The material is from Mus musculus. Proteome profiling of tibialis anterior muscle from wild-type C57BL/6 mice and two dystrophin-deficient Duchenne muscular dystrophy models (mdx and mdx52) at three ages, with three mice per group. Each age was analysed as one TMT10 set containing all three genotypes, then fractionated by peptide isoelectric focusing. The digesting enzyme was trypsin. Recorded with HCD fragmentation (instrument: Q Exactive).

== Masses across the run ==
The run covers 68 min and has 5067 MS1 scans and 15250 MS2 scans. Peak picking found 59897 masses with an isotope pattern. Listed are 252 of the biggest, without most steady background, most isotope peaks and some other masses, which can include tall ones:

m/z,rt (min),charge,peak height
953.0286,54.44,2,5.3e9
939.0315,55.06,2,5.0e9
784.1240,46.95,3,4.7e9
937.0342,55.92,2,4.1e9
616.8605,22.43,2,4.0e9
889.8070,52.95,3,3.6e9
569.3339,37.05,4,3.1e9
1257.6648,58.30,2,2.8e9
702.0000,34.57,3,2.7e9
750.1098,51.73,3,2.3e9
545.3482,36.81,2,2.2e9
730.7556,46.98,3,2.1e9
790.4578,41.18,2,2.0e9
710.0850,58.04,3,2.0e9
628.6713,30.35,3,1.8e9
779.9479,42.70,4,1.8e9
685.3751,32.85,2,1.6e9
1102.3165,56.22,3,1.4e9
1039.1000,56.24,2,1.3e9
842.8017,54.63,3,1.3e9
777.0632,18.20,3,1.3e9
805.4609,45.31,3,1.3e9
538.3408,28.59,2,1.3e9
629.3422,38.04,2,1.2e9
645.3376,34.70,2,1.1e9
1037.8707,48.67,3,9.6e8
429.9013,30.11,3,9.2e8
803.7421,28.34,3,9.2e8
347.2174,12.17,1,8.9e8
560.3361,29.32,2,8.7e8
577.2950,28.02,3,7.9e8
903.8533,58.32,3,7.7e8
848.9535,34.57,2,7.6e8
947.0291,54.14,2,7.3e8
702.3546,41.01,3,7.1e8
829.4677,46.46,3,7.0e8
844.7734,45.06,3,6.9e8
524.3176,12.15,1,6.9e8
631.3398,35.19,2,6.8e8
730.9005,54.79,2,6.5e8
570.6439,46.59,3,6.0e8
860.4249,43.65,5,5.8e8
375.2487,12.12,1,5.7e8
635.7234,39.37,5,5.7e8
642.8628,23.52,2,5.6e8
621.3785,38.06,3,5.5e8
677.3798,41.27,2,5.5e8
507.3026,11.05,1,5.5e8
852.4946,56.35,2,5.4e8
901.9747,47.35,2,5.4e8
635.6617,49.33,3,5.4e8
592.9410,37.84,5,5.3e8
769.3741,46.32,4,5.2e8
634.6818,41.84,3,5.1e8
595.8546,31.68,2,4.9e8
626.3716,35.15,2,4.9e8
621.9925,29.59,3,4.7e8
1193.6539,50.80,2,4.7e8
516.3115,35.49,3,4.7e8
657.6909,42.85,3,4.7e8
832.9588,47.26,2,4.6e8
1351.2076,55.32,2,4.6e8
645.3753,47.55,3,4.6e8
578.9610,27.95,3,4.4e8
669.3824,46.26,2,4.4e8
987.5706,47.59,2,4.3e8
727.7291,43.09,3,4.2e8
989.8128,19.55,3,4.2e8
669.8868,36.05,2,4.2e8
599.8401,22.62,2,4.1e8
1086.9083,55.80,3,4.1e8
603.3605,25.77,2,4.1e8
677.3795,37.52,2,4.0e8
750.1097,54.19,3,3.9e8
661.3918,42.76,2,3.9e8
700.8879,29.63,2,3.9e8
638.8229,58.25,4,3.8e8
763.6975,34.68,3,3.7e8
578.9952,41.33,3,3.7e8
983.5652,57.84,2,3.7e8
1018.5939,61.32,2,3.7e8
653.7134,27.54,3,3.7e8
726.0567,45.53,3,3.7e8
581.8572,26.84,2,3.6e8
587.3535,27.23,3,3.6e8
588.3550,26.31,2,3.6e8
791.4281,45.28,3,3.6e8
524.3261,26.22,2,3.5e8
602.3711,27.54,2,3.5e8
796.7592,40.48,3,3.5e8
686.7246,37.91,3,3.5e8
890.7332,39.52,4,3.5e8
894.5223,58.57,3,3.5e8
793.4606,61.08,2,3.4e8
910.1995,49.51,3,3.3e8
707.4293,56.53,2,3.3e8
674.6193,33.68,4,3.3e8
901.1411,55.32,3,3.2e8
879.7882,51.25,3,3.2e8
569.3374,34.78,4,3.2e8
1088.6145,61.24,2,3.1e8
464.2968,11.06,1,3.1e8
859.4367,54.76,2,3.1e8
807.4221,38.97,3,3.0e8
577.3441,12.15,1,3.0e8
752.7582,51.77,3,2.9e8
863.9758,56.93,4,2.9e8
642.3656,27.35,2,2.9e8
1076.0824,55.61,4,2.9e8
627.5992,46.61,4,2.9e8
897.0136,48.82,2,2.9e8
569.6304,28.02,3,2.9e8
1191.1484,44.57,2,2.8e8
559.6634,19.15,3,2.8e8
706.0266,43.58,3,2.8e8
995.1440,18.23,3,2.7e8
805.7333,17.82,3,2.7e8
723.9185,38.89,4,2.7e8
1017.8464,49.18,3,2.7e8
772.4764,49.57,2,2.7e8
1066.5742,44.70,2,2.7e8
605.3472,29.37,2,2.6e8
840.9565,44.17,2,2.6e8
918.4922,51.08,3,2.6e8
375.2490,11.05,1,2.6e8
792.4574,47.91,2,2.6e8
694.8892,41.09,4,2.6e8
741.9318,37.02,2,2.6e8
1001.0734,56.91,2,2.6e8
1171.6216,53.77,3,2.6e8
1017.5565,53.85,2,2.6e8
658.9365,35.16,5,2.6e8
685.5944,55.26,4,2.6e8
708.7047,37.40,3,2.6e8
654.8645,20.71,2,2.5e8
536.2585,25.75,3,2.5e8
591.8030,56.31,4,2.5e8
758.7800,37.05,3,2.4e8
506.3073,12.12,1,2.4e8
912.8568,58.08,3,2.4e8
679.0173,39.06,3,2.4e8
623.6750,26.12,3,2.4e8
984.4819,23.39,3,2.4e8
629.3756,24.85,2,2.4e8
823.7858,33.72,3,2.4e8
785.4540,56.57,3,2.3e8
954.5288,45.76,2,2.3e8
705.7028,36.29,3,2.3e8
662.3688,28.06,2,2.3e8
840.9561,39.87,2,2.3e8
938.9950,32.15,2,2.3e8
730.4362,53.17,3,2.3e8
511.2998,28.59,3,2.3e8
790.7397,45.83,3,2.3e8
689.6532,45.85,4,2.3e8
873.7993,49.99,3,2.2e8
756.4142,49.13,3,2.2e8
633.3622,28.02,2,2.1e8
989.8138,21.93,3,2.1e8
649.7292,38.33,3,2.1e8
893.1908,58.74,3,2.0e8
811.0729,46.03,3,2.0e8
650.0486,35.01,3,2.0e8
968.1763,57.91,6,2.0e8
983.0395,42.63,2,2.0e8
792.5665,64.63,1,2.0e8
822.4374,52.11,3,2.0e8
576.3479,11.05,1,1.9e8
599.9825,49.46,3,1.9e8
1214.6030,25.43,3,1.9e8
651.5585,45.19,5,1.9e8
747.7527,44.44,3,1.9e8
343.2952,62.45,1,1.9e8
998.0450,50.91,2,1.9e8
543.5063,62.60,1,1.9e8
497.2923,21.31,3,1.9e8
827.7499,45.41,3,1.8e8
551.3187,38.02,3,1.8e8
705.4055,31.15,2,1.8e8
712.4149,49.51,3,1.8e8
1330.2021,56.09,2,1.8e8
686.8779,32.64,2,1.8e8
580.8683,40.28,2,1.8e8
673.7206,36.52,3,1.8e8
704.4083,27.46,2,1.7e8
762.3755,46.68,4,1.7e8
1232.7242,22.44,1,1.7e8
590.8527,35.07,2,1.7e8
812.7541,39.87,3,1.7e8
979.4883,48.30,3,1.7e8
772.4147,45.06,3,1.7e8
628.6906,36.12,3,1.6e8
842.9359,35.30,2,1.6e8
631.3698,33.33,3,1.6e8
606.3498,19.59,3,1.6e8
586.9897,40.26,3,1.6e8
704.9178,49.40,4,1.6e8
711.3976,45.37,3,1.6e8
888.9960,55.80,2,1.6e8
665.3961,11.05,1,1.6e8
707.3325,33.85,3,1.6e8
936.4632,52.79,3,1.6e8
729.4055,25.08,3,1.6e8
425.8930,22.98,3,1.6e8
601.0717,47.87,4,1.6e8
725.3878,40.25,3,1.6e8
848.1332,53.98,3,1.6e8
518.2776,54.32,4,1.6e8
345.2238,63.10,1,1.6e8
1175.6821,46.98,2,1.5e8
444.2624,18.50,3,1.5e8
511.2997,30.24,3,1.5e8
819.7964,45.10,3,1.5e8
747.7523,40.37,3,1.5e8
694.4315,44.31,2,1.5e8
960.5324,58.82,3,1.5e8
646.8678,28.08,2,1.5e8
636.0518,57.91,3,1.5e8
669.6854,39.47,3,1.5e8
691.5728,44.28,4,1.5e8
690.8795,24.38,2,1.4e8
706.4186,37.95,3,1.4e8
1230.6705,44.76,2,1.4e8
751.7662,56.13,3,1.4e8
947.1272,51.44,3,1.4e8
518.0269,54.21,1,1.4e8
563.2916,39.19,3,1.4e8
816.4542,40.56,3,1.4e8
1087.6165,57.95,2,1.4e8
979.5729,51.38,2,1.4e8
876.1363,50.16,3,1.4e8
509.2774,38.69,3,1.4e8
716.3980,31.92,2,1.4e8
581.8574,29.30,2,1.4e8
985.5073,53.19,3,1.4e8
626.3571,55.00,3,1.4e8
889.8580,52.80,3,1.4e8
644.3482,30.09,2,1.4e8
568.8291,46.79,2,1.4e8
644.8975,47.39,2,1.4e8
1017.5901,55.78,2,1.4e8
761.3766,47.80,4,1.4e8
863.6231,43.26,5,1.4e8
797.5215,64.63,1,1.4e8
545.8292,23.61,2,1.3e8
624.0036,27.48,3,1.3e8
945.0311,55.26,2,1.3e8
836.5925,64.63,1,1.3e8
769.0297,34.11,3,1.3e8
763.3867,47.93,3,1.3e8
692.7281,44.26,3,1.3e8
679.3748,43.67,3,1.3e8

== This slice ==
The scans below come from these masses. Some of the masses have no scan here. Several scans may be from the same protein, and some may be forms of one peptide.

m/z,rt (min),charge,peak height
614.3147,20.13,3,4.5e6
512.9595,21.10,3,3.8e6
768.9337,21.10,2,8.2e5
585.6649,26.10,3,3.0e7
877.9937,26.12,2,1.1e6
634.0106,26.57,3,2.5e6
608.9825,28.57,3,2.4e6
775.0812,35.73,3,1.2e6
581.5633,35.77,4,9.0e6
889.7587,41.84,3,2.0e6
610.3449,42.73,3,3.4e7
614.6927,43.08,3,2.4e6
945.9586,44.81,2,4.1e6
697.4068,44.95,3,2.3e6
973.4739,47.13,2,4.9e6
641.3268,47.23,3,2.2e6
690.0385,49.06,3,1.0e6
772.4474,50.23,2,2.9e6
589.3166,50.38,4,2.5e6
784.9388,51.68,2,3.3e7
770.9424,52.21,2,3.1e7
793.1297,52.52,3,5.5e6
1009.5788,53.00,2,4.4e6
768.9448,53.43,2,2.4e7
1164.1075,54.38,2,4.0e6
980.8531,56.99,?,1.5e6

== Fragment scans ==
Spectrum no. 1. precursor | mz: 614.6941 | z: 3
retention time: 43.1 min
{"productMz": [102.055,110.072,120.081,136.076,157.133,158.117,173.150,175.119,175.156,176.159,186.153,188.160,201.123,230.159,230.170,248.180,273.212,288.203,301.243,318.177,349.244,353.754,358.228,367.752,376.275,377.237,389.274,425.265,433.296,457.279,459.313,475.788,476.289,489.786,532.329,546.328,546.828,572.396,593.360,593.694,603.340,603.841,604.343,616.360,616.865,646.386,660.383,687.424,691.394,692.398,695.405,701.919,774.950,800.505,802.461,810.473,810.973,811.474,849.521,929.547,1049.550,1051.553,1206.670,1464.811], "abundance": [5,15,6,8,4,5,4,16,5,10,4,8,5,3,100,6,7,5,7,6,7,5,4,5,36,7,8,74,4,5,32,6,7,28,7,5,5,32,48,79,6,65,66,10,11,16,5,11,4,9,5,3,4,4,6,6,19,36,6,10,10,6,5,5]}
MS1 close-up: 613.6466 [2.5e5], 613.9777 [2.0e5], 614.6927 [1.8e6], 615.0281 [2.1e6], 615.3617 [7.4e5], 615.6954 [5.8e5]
Candidate peptides:
1. (+229.16)-FK(+229.16)DELDIM(+15.99)K(+229.16): 99%
Annotated peaks: imm. E (102.055), imm. F (120.081), cleaved tag (230.170), a1+ (349.244), b2++ (367.752), y1+ (376.275), b1+ (377.237), b3++ (425.265), y2-CH4SO+ (459.313), b4++ (489.786), b5++ (546.328), b5++ isotope (546.828), y3-CH4SO+ (572.396), precursor-CH4SO+++ (593.360), precursor-CH4SO+++ isotope (593.694), b6++ (603.841), b6++ isotope (604.343), b7++ (660.383), y4-CH4SO+ (687.424), y5-CH4SO+ (800.505), b3+ (849.521), y6-CH4SO+ (929.547), b6+ (1206.670)

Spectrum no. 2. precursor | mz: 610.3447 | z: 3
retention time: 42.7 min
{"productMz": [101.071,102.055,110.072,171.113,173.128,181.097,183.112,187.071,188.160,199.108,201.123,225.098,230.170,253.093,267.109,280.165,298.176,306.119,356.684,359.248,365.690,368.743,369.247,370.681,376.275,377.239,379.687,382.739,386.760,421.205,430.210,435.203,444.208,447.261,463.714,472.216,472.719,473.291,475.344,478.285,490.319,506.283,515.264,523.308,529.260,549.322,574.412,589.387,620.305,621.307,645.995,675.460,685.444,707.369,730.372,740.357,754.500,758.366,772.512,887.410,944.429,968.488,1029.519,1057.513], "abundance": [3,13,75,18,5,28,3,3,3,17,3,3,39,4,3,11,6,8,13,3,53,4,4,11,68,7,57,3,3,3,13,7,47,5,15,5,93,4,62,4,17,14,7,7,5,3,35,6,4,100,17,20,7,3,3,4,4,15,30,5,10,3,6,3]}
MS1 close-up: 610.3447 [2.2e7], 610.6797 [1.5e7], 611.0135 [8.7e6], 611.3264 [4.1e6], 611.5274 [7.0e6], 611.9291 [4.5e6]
Candidate peptides:
1. (+229.16)-FEDHEGLPTVVK(+229.16): 99%
Annotated peaks: imm. E (102.055), imm. H (110.072), int GL (171.113), int TV-CO (173.128), int PT-H2O (181.097), int TV-H2O (183.112), int EG (187.071), int PT (199.108), int TV (201.123), int DH-CO (225.098), cleaved tag (230.170), int DH (253.093), int HE (267.109), int PTV-H2O (280.165), int PTV (298.176), y1-NH3+ (359.248), b4-H2O++ (370.681), y1+ (376.275), b1+ (377.239), b4++ (379.687), y5++ (386.760), b5-H2O++ (435.203), b5++ (444.208), b6-H2O++ (463.714), b6++ (472.719), y2+ (475.344), a2+ (478.285), b2+ (506.283), b7++ (529.260), y3+ (574.412), b3+ (621.307), y4+ (675.460), a4+ (730.372), b4-H2O+ (740.357), y5-H2O+ (754.500), b4+ (758.366), y5+ (772.512), b5+ (887.410), b6+ (944.429), a7+ (1029.519), b7+ (1057.513)

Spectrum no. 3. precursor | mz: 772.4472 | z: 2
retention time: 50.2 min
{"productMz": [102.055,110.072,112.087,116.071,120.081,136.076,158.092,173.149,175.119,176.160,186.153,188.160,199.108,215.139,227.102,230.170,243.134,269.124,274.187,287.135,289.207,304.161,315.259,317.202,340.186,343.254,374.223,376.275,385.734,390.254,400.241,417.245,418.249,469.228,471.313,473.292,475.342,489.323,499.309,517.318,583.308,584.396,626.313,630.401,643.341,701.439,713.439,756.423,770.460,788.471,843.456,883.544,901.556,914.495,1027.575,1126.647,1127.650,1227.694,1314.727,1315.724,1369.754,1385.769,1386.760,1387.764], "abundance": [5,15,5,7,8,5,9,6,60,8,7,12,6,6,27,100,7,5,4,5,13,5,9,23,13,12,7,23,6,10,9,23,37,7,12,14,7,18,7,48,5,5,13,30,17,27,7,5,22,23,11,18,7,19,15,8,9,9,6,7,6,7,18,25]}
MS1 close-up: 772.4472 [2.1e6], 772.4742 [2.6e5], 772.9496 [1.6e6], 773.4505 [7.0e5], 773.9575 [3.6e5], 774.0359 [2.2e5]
Candidate peptides:
1. (+229.16)-STVIASLPELER: 99%
Annotated peaks: imm. E (102.055), imm. R-NH3 (112.087), y1-NH3+ (158.092), y1+ (175.119), int PE-CO (199.108), int EL-CO (215.139), int PE (227.102), cleaved tag (230.170), int EL (243.134), y2-NH3+ (287.135), a1+ (289.207), y2+ (304.161), b1+ (317.202), int LPE (340.186), a2+ (390.254), b2-H2O+ (400.241), y3+ (417.245), b2+ (418.249), int PELE (469.228), a3+ (489.323), b3-H2O+ (499.309), b3+ (517.318), y5-NH3+ (626.313), b4+ (630.401), y5+ (643.341), b5+ (701.439), y6+ (756.423), b6-H2O+ (770.460), b6+ (788.471), y7+ (843.456), b7-H2O+ (883.544), b7+ (901.556), y8+ (914.495), y9+ (1027.575), y10+ (1126.647), b9+ (1127.650), y11+ (1227.694)

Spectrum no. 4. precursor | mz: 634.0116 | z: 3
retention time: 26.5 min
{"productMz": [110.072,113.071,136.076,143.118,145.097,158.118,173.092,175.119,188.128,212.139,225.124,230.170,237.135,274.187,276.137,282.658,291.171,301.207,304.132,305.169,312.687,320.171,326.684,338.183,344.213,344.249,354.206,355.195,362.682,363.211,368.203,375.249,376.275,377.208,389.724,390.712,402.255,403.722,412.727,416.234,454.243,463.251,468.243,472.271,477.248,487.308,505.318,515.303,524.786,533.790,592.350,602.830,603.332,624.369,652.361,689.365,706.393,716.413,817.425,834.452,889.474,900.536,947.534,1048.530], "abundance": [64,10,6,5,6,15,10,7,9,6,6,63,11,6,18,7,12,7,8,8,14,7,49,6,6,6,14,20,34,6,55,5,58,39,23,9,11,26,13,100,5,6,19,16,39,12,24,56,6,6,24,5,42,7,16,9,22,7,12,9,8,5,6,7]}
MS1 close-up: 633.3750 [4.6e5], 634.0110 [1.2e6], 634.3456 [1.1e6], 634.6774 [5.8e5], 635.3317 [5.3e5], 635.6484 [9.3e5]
Candidate peptides:
1. (+229.16)-ADVHTAELQNSEK(+229.16): 99%
Annotated peaks: imm. H (110.072), int TA-CO (145.097), int TA (173.092), cleaved tag (230.170), int VH (237.135), b1+ (301.207), int VHT-H2O (320.171), b4++ (326.684), int VHT (338.183), b5-H2O++ (368.203), y1+ (376.275), b5++ (377.208), b6-H2O++ (403.722), b6++ (412.727), b2+ (416.234), b7-H2O++ (468.243), b7++ (477.248), a3+ (487.308), y2+ (505.318), b3+ (515.303), b8-H2O++ (524.786), b8++ (533.790), y3+ (592.350), a4+ (624.369), b4+ (652.361), y4-NH3+ (689.365), y4+ (706.393), y5-NH3+ (817.425), y5+ (834.452), y6+ (947.534)

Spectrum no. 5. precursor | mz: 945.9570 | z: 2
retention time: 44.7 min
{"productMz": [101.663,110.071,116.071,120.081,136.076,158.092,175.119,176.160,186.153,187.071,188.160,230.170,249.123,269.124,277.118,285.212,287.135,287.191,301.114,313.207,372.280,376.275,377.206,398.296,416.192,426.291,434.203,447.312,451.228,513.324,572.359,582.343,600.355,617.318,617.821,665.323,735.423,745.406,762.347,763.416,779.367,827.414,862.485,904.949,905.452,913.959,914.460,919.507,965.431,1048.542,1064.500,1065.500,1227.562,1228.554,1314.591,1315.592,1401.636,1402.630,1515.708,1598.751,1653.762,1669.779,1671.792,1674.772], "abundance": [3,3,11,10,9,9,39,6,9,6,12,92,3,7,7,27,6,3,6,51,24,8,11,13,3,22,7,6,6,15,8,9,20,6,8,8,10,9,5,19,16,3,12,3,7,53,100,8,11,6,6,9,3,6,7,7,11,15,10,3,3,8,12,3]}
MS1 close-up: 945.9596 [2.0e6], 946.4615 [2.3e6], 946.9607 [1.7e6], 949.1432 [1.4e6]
Candidate peptides:
1. (+229.16)-M(+15.99)ISSYVGENAE(+14.02)FER: 85%
Annotated peaks: imm. F (120.081), imm. Y (136.076), y1-NH3+ (158.092), y1+ (175.119), cleaved tag (230.170), y2-NH3+ (287.135), b1+ (377.206), b2-CH4SO+ (426.291), y3-NH3+ (434.203), y3+ (451.228), b3-CH4SO+ (513.324), b4-CH4SO+ (600.355), y5+ (665.323), y6-NH3+ (762.347), b5-CH4SO+ (763.416), y6+ (779.367), b5+ (827.414), b6-CH4SO+ (862.485), precursor-CH4SO++ (913.959), precursor-CH4SO++ isotope (914.460), b7-CH4SO+ (919.507), y8+ (965.431), y9+ (1064.500), y10+ (1227.562), y11+ (1314.591), y11+ isotope (1315.592), y12+ (1401.636), y12+ isotope (1402.630)

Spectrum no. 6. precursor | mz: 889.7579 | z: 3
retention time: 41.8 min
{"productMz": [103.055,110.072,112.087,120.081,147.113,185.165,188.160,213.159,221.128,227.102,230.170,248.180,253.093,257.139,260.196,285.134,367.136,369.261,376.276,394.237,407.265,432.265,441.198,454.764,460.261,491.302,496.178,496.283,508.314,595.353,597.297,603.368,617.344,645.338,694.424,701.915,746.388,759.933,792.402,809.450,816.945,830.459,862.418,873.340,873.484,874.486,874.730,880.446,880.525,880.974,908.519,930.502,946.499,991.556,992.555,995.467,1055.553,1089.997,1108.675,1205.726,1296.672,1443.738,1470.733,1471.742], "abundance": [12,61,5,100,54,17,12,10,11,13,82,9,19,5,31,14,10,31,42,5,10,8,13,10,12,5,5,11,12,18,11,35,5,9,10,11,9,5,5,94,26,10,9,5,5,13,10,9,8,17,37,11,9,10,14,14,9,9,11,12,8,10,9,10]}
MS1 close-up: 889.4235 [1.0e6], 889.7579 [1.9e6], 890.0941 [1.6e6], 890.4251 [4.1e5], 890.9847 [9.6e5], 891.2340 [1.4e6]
Candidate peptides: none found

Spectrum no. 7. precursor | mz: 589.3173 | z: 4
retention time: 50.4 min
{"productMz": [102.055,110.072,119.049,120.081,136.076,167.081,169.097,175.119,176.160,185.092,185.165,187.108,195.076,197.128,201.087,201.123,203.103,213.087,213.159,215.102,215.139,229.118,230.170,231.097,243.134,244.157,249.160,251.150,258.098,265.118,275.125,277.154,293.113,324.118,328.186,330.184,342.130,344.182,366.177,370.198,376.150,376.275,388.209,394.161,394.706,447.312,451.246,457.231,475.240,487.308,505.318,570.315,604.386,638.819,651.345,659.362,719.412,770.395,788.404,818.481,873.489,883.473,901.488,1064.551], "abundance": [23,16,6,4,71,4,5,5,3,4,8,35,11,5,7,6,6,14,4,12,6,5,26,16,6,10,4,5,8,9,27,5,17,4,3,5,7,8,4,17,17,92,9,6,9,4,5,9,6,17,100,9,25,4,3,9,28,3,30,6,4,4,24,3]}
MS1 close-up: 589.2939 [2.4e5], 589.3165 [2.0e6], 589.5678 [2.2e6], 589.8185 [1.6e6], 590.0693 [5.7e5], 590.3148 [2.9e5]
Candidate peptides:
1. HHISIAEIYETELVDVEK(+229.16): 99%
Annotated peaks: imm. E (102.055), imm. H (110.072), imm. Y (136.076), int LV-CO (185.165), int VD-CO (187.108), int AE (201.087), int IS (201.123), int ET-CO (203.103), int ET-H2O (213.087), int LV (213.159), int VD (215.102), int EI-CO (215.139), b4-H2O++ (229.118), cleaved tag (230.170), int ET (231.097), int EI (243.134), y2-H2O++ (244.157), int IY-CO (249.160), int HI (251.150), int YE-CO (265.118), b2+ (275.125), int IY (277.154), int YE (293.113), int LVD (328.186), b6++ (330.184), int TEL (344.182), b3-H2O+ (370.198), int YET-H2O (376.150), y1+ (376.275), b3+ (388.209), int YET (394.161), b7++ (394.706), b8++ (451.246), b4-H2O+ (457.231), b4+ (475.240), y2-H2O+ (487.308), y2+ (505.318), b5-H2O+ (570.315), y3+ (604.386), b11-H2O++ (638.819), b6+ (659.362), y4+ (719.412), b7-H2O+ (770.395), b7+ (788.404), y5+ (818.481), a8+ (873.489), b8-H2O+ (883.473), b8+ (901.488), b9+ (1064.551)

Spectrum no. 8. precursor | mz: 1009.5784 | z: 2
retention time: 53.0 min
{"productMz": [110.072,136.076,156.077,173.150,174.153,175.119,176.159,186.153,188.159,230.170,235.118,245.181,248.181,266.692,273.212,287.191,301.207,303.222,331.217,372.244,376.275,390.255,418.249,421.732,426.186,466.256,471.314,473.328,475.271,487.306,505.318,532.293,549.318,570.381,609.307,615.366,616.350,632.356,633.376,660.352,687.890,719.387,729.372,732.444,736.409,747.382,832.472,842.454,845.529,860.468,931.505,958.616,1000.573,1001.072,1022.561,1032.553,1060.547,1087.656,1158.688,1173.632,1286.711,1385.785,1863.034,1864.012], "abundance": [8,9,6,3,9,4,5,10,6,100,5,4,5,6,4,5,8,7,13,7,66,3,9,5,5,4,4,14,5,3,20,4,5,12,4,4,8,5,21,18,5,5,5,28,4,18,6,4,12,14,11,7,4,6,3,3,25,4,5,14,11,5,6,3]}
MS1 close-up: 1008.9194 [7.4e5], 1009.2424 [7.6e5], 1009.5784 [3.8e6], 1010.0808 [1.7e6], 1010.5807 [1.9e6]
Candidate peptides:
1. (+229.16)-TSGGQSLAELIVQEK(+229.16): 99%
Annotated peaks: cleaved tag (230.170), a1+ (303.222), b1+ (331.217), y1+ (376.275), a2+ (390.255), b2+ (418.249), b3+ (475.271), y2-H2O+ (487.306), y2+ (505.318), b4+ (532.293), y3-H2O+ (615.366), y3-NH3+ (616.350), a5+ (632.356), y3+ (633.376), b5+ (660.352), a6+ (719.387), b6-H2O+ (729.372), y4+ (732.444), b6+ (747.382), a7+ (832.472), b7-H2O+ (842.454), y5+ (845.529), b7+ (860.468), b8+ (931.505), y6+ (958.616), precursor-H2O++ (1000.573), precursor-NH3++ (1001.072), a9+ (1032.553), b9+ (1060.547), y7+ (1087.656), y8+ (1158.688), b10+ (1173.632), b11+ (1286.711), b12+ (1385.785)

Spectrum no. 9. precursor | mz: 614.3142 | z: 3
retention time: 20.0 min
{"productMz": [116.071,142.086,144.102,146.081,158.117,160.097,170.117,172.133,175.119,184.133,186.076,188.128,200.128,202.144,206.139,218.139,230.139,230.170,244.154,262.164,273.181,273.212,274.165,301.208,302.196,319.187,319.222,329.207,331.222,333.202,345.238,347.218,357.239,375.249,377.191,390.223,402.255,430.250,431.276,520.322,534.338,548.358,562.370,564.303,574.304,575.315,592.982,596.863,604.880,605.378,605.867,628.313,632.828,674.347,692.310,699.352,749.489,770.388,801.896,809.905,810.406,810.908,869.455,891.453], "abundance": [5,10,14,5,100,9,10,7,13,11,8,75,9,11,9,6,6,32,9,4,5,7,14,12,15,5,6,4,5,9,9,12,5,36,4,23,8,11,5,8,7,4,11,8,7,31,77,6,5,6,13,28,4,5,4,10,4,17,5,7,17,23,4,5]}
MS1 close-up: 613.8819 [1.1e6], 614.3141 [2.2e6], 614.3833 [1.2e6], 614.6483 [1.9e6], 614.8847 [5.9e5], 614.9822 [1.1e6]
Candidate peptides:
1. (+229.16)-AEM(+15.99)DAAVESC(+57.02)K(+229.16)R: 90%
Annotated peaks: y1+ (175.119), cleaved tag (230.170), a1+ (273.212), b1+ (301.208), y4++ (390.223), a2+ (402.255), b2+ (430.250), y8++ (575.315), precursor-CH4SO+++ (592.982), b4-CH4SO+ (628.313), y9++ (632.828), b4+ (692.310), b5-CH4SO+ (699.352), b6-CH4SO+ (770.388), b7-CH4SO+ (869.455), y5-NH3+ (891.453)

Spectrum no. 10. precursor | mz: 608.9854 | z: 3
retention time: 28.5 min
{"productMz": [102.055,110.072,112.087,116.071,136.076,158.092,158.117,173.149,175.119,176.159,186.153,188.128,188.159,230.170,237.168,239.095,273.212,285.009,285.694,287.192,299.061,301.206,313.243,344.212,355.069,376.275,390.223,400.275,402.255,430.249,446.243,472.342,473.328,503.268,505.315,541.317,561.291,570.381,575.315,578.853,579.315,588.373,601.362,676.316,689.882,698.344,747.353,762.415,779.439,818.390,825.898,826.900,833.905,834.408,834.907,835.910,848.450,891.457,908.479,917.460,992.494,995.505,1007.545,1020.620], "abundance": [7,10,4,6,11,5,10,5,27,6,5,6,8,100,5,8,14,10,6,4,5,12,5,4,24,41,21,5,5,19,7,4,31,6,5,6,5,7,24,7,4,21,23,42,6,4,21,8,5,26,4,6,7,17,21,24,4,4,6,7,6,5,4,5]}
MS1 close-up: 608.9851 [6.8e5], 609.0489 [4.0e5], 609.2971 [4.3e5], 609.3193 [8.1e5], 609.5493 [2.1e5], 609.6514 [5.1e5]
Compared with scan 9, the neutral mass is about 15.99 Da lighter. Shared peaks include that scan's b1+, b2+, y1+, y4++ and y8++. Shifted by that mass: scan 9's b4+ to 676.316.
Candidate peptides:
1. (+229.16)-AEMDAAVESC(+57.02)K(+229.16)R: 99%
Annotated peaks: imm. E (102.055), imm. R-NH3 (112.087), y1-NH3+ (158.092), y1+ (175.119), cleaved tag (230.170), a1+ (273.212), b1+ (301.206), y4++ (390.223), a2+ (402.255), b2+ (430.249), b3+ (561.291), y8++ (575.315), b4+ (676.316), y10++ (698.344), b5+ (747.353), y4-NH3+ (762.415), y4+ (779.439), b6+ (818.390), y5-NH3+ (891.457), y5+ (908.479), b7+ (917.460), y6+ (1007.545)

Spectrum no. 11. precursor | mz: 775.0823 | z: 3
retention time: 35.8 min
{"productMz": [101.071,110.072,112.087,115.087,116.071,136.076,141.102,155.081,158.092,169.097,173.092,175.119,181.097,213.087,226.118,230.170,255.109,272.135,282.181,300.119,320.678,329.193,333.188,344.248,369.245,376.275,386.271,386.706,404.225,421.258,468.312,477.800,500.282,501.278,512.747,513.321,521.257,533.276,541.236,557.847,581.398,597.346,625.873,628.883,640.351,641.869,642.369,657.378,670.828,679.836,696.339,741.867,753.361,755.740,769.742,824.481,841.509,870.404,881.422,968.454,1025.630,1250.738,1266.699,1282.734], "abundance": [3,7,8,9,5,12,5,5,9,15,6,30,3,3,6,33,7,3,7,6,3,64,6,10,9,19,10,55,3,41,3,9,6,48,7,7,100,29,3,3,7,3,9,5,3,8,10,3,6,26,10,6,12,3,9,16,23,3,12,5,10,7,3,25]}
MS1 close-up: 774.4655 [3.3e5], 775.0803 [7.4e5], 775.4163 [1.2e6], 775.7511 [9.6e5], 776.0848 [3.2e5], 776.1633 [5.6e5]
Candidate peptides:
1. (+229.16)-RVLQDLVNDGPDDRPAGTR: 99%
Annotated peaks: imm. Q (101.071), imm. R-NH3 (112.087), int PA-CO (141.102), int GP (155.081), y1-NH3+ (158.092), int PA (169.097), y1+ (175.119), int PD (213.087), int PAG (226.118), cleaved tag (230.170), int DR (272.135), y6-NH3++ (320.678), y6++ (329.193), y3+ (333.188), b1+ (386.271), y7++ (386.706), y4+ (404.225), b5++ (421.258), b2-NH3+ (468.312), b6++ (477.800), y5+ (501.278), y10-NH3++ (512.747), y10++ (521.257), b3-NH3+ (581.398), y6-NH3+ (640.351), b9++ (641.869), b9++ isotope (642.369), y6+ (657.378), y14++ (741.867), b5-NH3+ (824.481), b5+ (841.509), y8-NH3+ (870.404), b9+ (1282.734)

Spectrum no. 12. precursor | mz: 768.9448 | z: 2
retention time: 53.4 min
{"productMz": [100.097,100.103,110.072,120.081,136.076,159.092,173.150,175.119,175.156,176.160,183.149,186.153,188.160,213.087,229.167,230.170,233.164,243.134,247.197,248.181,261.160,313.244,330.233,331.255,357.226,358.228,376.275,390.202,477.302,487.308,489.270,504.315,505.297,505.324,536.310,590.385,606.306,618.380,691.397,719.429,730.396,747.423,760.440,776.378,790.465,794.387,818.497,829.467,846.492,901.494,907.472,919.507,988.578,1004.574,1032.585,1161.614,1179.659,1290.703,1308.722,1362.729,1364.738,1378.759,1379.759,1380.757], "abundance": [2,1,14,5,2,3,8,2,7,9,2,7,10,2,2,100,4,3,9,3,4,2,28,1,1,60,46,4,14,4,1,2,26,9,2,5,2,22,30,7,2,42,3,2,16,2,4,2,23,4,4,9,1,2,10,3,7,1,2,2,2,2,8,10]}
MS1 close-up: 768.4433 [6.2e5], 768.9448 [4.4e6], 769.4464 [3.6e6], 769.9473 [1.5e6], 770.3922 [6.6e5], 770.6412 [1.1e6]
Candidate peptides:
1. (+229.16)-QFLEVWEK(+229.16): 99%
Annotated peaks: imm. F (120.081), imm. W (159.092), cleaved tag (230.170), int FL-CO (233.164), int LE (243.134), int FL (261.160), a1+ (330.233), b1+ (358.228), y1+ (376.275), int FLE (390.202), a2+ (477.302), y2-H2O+ (487.308), int FLEV (489.270), b2+ (505.297), a3+ (590.385), b3+ (618.380), y3+ (691.397), a4+ (719.429), b4-NH3+ (730.396), b4+ (747.423), y4+ (790.465), a5+ (818.497), b5-NH3+ (829.467), b5+ (846.492), y5-H2O+ (901.494), y5+ (919.507), b7+ (1161.614), y7+ (1179.659)

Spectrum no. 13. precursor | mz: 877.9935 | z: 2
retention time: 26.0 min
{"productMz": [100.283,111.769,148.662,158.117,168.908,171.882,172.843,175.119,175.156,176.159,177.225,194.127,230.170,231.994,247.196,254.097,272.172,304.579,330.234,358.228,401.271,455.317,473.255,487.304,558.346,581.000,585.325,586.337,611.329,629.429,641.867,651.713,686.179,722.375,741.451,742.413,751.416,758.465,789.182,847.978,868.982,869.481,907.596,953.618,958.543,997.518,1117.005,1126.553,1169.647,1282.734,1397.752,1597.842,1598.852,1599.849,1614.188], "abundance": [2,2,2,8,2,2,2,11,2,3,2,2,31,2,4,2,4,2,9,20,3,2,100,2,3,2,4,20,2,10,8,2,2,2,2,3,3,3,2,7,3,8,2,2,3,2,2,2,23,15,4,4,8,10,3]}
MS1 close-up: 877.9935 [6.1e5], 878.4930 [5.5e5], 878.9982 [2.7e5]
Candidate peptides:
1. (+229.16)-QDLPNAEEK(+229.16)PR: 99%
Annotated peaks: y1+ (175.119), cleaved tag (230.170), y2+ (272.172), a1+ (330.234), b1+ (358.228), int K(+229.16)P (455.317), b2+ (473.255), int EK(+229.16) (487.304), a3+ (558.346), y8++ (585.325), b3+ (586.337), y3+ (629.429), y9++ (641.867), y4-NH3+ (741.451), b9++ (742.413), y4+ (758.465), precursor-H2O++ (868.982), precursor-NH3++ (869.481), y6+ (958.543), b7+ (997.518), b8+ (1126.553), y8+ (1169.647), y9+ (1282.734), y10+ (1397.752)

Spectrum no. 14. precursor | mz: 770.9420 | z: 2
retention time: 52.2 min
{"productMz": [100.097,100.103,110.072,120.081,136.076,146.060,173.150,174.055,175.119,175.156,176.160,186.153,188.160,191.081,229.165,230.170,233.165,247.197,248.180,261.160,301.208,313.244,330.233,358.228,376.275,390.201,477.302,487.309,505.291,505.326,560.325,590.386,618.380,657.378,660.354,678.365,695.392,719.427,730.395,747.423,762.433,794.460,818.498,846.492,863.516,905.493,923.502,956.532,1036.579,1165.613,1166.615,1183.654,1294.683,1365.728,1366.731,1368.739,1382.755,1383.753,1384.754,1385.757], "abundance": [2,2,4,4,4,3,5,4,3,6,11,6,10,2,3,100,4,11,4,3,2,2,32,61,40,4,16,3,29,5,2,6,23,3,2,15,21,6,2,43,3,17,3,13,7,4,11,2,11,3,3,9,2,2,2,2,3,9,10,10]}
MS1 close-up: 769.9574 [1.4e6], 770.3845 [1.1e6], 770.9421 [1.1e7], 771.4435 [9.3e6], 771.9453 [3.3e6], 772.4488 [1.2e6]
Against scan 12, this peptide measures about 3.99 Da heavier. Recurring here: scan 12's b1+, b2+, b3+, b4+, b5+ and y1+. Moved by the same mass: that scan's b7+ to 1165.613, y3+ to 695.392, y4+ to 794.460, y5+ to 923.502, y7+ to 1183.654.
Candidate peptides:
1. (+229.16)-QFLEVW(+3.99)EK(+229.16): 90%
Annotated peaks: imm. F (120.081), cleaved tag (230.170), int FL-CO (233.165), int FL (261.160), a1+ (330.233), b1+ (358.228), y1+ (376.275), int FLE (390.201), a2+ (477.302), y2-H2O+ (487.309), b2+ (505.291), a3+ (590.386), b3+ (618.380), y3-NH3+ (678.365), y3+ (695.392), a4+ (719.427), b4-NH3+ (730.395), b4+ (747.423), precursor-NH3++ (762.433), y4+ (794.460), a5+ (818.498), b5+ (846.492), y5-H2O+ (905.493), y5+ (923.502), b7+ (1165.613), b7+ isotope (1166.615), y7+ (1183.654)

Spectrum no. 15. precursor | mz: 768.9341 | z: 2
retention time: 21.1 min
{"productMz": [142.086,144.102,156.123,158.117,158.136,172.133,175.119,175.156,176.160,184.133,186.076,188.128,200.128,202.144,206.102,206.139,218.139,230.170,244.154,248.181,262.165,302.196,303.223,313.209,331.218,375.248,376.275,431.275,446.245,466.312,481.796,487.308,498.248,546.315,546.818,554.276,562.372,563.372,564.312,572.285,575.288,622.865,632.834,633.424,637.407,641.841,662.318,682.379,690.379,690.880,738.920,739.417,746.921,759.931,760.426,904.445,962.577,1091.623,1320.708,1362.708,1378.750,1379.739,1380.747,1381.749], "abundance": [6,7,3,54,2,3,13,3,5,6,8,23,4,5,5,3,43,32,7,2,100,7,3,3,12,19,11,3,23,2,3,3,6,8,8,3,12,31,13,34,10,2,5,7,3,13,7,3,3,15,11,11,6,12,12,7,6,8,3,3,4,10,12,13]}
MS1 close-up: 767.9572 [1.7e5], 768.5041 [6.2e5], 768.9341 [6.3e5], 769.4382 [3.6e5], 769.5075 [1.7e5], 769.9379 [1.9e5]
Candidate peptides:
1. (+229.16)-TDESIETK(+229.16)R: 99%
Annotated peaks: y1+ (175.119), cleaved tag (230.170), a1+ (303.223), b1+ (331.218), b2+ (446.245), y6++ (481.796), y7++ (546.315), y7++ isotope (546.818), b3+ (575.288), y3+ (633.424), b4+ (662.318), precursor-H2O++ (759.931), precursor-NH3++ (760.426), b6+ (904.445), y6+ (962.577), y7+ (1091.623)

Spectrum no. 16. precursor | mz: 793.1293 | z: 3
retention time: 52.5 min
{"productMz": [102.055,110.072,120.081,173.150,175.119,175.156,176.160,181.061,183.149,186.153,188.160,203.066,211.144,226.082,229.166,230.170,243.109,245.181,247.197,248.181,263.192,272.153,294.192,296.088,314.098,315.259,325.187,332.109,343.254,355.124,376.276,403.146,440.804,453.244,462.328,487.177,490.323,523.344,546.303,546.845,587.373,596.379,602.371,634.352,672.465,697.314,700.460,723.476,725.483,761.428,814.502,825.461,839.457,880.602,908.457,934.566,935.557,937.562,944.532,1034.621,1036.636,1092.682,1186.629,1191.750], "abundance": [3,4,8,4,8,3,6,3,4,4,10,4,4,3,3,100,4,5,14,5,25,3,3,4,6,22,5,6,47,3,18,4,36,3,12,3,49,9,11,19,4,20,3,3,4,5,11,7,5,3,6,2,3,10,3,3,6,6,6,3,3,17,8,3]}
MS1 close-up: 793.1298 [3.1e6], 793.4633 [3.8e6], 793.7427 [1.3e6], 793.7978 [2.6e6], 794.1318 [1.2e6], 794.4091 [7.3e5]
Candidate peptides:
1. (+229.16)-LFPLNQEDVPDK(+229.16)FK(+229.16): 99%
Annotated peaks: imm. E (102.055), imm. F (120.081), int PL-CO (183.149), int PL (211.144), cleaved tag (230.170), int NQ (243.109), a1+ (315.259), int PLN (325.187), b1+ (343.254), y1+ (376.276), y3++ (440.804), int PLNQ (453.244), a2+ (462.328), int NQED (487.177), b2+ (490.323), y2+ (523.344), y5++ (546.845), b3+ (587.373), y6++ (596.379), a4+ (672.465), int PLNQED (697.314), b4+ (700.460), b5+ (814.502), y10++ (839.457), y3+ (880.602), y12++ (944.532), y5+ (1092.682), b8+ (1186.629), y6+ (1191.750)

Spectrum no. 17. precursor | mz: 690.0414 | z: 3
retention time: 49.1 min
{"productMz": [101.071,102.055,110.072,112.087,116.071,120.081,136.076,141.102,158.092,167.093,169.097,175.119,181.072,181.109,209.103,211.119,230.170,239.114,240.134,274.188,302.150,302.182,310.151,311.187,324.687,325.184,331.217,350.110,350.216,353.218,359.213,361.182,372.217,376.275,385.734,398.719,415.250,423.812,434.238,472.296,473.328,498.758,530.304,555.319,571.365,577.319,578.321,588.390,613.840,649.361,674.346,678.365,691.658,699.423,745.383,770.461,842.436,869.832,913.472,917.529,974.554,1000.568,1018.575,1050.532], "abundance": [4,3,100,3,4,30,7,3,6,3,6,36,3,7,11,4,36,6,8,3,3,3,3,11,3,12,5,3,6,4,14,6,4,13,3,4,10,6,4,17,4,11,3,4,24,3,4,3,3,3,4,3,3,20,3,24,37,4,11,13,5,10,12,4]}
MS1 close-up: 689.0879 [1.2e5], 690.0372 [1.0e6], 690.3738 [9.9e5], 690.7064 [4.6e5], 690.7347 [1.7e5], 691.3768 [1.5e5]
Candidate peptides:
1. (+229.16)-ELVQAFTHAPAALEADR: 99%
Annotated peaks: imm. Q (101.071), imm. E (102.055), imm. H (110.072), imm. R-NH3 (112.087), imm. F (120.081), int AP-CO (141.102), y1-NH3+ (158.092), int AP (169.097), y1+ (175.119), int HA-CO (181.109), int HA (209.103), int TH-CO (211.119), cleaved tag (230.170), int TH (239.114), int APA (240.134), int THA (310.151), a1+ (331.217), int PAAL (353.218), b1+ (359.213), y3+ (361.182), b2+ (472.296), b3+ (571.365), b8++ (578.321), b9++ (613.840), y6+ (674.346), b4+ (699.423), y7+ (745.383), b5+ (770.461), y8+ (842.436), y9+ (913.472), b6+ (917.529), b7-H2O+ (1000.568), b7+ (1018.575), y10+ (1050.532)

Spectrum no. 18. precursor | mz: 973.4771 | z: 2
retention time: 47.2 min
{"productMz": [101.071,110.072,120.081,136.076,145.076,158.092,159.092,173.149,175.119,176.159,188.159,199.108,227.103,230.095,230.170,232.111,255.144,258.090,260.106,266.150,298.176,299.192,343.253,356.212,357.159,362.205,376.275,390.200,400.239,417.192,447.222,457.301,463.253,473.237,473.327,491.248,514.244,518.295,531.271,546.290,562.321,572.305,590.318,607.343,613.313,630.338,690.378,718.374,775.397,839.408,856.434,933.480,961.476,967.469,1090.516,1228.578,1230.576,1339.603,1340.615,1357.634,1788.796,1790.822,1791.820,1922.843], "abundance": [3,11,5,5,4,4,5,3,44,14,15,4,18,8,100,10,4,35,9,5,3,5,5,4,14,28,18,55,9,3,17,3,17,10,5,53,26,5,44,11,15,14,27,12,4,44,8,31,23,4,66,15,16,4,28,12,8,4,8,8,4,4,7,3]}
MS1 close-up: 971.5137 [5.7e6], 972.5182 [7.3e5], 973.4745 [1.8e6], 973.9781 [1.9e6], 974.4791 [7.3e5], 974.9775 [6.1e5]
Candidate peptides:
1. (+229.16)-C(+57.02)TVQGWEPEVPC(+57.02)VR: 99%
Annotated peaks: imm. Q (101.071), y1-NH3+ (158.092), imm. W (159.092), y1+ (175.119), int EP-CO (199.108), int EP (227.103), int PC(+57.02)-CO (230.095), cleaved tag (230.170), int C(+57.02)V-CO (232.111), int PC(+57.02) (258.090), int C(+57.02)V (260.106), int VPC(+57.02) (357.159), a1+ (362.205), b1+ (390.200), y3-NH3+ (417.192), a2+ (463.253), b2-H2O+ (473.237), b2+ (491.248), y4-NH3+ (514.244), y4+ (531.271), a3+ (562.321), b3-H2O+ (572.305), b3+ (590.318), y5-NH3+ (613.313), y5+ (630.338), a4+ (690.378), b4+ (718.374), b5+ (775.397), y7-NH3+ (839.408), y7+ (856.434), a6+ (933.480), b6+ (961.476), y8-H2O+ (967.469), b7+ (1090.516), y10+ (1228.578), y11-NH3+ (1339.603)

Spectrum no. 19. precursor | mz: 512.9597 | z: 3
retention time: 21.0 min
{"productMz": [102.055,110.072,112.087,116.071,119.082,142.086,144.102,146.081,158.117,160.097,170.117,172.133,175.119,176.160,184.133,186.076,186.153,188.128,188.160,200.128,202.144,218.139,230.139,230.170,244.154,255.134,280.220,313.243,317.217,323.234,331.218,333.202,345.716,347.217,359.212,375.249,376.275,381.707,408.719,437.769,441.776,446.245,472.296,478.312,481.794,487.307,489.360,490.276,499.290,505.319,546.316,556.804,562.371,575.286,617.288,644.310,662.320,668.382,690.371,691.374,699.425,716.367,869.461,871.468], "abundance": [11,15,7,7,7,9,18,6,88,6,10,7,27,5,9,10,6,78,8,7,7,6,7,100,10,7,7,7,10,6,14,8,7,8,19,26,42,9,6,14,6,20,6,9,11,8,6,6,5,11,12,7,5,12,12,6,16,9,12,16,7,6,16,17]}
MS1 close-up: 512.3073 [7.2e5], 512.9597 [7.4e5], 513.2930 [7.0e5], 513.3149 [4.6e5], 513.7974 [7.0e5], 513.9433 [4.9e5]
Same neutral mass as scan 15, in a different charge state and at about the same time. The peaks in common include scan 15's b1+, b2+, b3+, b4+, y1+, y6++ and y7++.
Candidate peptides:
1. (+229.16)-TDESIETK(+229.16)R: 90%
Annotated peaks: imm. E (102.055), imm. R-NH3 (112.087), y1+ (175.119), cleaved tag (230.170), y3++ (317.217), b1+ (331.218), b2+ (446.245), y6++ (481.794), y7++ (546.316), b3+ (575.286), b4-H2O+ (644.310), b4+ (662.320)

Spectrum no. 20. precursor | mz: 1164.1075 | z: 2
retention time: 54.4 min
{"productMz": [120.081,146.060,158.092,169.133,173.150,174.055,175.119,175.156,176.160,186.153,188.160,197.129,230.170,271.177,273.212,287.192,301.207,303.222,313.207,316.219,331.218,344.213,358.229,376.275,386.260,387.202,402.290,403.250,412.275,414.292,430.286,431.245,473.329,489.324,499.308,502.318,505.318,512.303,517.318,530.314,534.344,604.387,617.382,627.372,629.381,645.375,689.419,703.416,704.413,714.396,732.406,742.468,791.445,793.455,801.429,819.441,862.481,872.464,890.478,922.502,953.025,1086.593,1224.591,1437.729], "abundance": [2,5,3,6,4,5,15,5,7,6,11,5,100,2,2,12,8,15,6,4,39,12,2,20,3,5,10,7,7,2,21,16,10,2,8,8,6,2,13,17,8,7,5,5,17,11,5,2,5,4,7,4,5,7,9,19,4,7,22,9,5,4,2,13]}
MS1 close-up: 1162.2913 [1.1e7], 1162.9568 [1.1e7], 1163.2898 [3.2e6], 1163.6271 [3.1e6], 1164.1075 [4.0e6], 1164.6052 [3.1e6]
Candidate peptides:
1. (+229.16)-TVSQSSAPVW(+3.99)EESASFLIR: 90%
Annotated peaks: imm. F (120.081), y1-NH3+ (158.092), int PV-CO (169.133), y1+ (175.119), int PV (197.129), cleaved tag (230.170), y2-NH3+ (271.177), a1+ (303.222), b1+ (331.218), int PVW(+3.99) (387.202), a2+ (402.290), b2-H2O+ (412.275), b2+ (430.286), a3+ (489.324), b3-H2O+ (499.308), b3+ (517.318), y5-H2O+ (617.382), b4-H2O+ (627.372), b4+ (645.375), a5+ (704.413), b5-H2O+ (714.396), b5+ (732.406), a6+ (791.445), y7+ (793.455), b6-H2O+ (801.429), b6+ (819.441), a7+ (862.481), b7-H2O+ (872.464), b7+ (890.478), y8+ (922.502), b9+ (1086.593), y10-NH3+ (1224.591), y12+ (1437.729)

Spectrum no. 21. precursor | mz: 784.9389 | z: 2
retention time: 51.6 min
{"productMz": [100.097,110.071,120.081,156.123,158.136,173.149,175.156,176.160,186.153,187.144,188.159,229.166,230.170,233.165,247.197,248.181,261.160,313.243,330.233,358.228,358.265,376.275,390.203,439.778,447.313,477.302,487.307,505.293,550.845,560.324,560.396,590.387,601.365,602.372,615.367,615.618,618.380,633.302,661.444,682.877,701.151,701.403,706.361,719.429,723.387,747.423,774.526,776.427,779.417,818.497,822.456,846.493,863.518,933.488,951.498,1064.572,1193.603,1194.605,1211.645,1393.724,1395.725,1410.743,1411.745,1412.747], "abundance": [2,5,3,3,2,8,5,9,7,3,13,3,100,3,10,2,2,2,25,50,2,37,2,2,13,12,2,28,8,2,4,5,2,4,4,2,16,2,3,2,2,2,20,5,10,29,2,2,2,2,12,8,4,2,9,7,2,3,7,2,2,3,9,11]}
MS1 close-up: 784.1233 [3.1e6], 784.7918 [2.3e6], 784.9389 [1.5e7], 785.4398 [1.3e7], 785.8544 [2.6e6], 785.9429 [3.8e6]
Compared with scan 12, the neutral mass is about 31.99 Da heavier. Recurring here: that scan's b1+, b2+, b3+, b4+, b5+ and y1+. Shifted by that mass: that scan's b7+ to 1193.603, y3+ to 723.387, y4+ to 822.456, y5+ to 951.498, y7+ to 1211.645.
Candidate peptides:
1. (+229.16)-QFLEVW(+31.99)EK(+229.16): 90%
Annotated peaks: imm. F (120.081), cleaved tag (230.170), int FL-CO (233.165), int FL (261.160), a1+ (330.233), b1+ (358.228), y1-H2O+ (358.265), y1+ (376.275), int FLE (390.203), a2+ (477.302), y2-H2O+ (487.307), b2+ (505.293), a3+ (590.387), b3+ (618.380), y3-NH3+ (706.361), a4+ (719.429), y3+ (723.387), b4+ (747.423), precursor-NH3++ (776.427), a5+ (818.497), y4+ (822.456), b5+ (846.493), y5-H2O+ (933.488), y5+ (951.498), b7+ (1193.603), b7+ isotope (1194.605), y7+ (1211.645)

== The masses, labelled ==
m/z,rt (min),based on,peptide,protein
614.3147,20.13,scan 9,(+229.16)-AEM(+15.99)DAAVESC(+57.02)K(+229.16)R,Aldh6a1
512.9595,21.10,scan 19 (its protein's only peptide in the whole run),(+229.16)-TDESIETK(+229.16)R,Sdhaf2 (rests on one peptide)
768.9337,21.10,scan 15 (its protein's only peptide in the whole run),(+229.16)-TDESIETK(+229.16)R,Sdhaf2 (rests on one peptide)
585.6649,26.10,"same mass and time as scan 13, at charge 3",(+229.16)-QDLPNAEEK(+229.16)PR,Hsph1
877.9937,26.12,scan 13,(+229.16)-QDLPNAEEK(+229.16)PR,Hsph1
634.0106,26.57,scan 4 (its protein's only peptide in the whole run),(+229.16)-ADVHTAELQNSEK(+229.16),Syne2 (rests on one peptide)
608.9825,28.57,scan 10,(+229.16)-AEMDAAVESC(+57.02)K(+229.16)R,Aldh6a1
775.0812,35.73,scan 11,(+229.16)-RVLQDLVNDGPDDRPAGTR,Pdlim3
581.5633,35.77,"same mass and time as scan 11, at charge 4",(+229.16)-RVLQDLVNDGPDDRPAGTR,Pdlim3
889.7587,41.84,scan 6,unassigned,-
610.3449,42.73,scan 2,(+229.16)-FEDHEGLPTVVK(+229.16),Cars1
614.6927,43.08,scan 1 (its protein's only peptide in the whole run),(+229.16)-FK(+229.16)DELDIM(+15.99)K(+229.16),Trappc6b (rests on one peptide)
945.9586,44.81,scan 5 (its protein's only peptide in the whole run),(+229.16)-M(+15.99)ISSYVGENAE(+14.02)FER,Oxct1 (rests on one peptide)
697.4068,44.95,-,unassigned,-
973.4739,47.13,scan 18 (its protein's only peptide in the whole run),(+229.16)-C(+57.02)TVQGWEPEVPC(+57.02)VR,Cfhr4 (rests on one peptide)
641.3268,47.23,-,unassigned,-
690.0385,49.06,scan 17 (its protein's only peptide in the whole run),(+229.16)-ELVQAFTHAPAALEADR,Ahsa1 (rests on one peptide)
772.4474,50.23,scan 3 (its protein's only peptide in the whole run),(+229.16)-STVIASLPELER,Tmem131 (rests on one peptide)
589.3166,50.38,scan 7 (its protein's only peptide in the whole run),HHISIAEIYETELVDVEK(+229.16),Napa (rests on one peptide)
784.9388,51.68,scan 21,(+229.16)-QFLEVW(+31.99)EK(+229.16),Apeh
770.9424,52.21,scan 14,(+229.16)-QFLEVW(+3.99)EK(+229.16),Apeh
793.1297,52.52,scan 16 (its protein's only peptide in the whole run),(+229.16)-LFPLNQEDVPDK(+229.16)FK(+229.16),Eif2b1 (rests on one peptide)
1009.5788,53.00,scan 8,(+229.16)-TSGGQSLAELIVQEK(+229.16),Mybpc3
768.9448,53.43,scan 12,(+229.16)-QFLEVWEK(+229.16),Apeh
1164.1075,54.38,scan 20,(+229.16)-TVSQSSAPVW(+3.99)EESASFLIR,Esyt1
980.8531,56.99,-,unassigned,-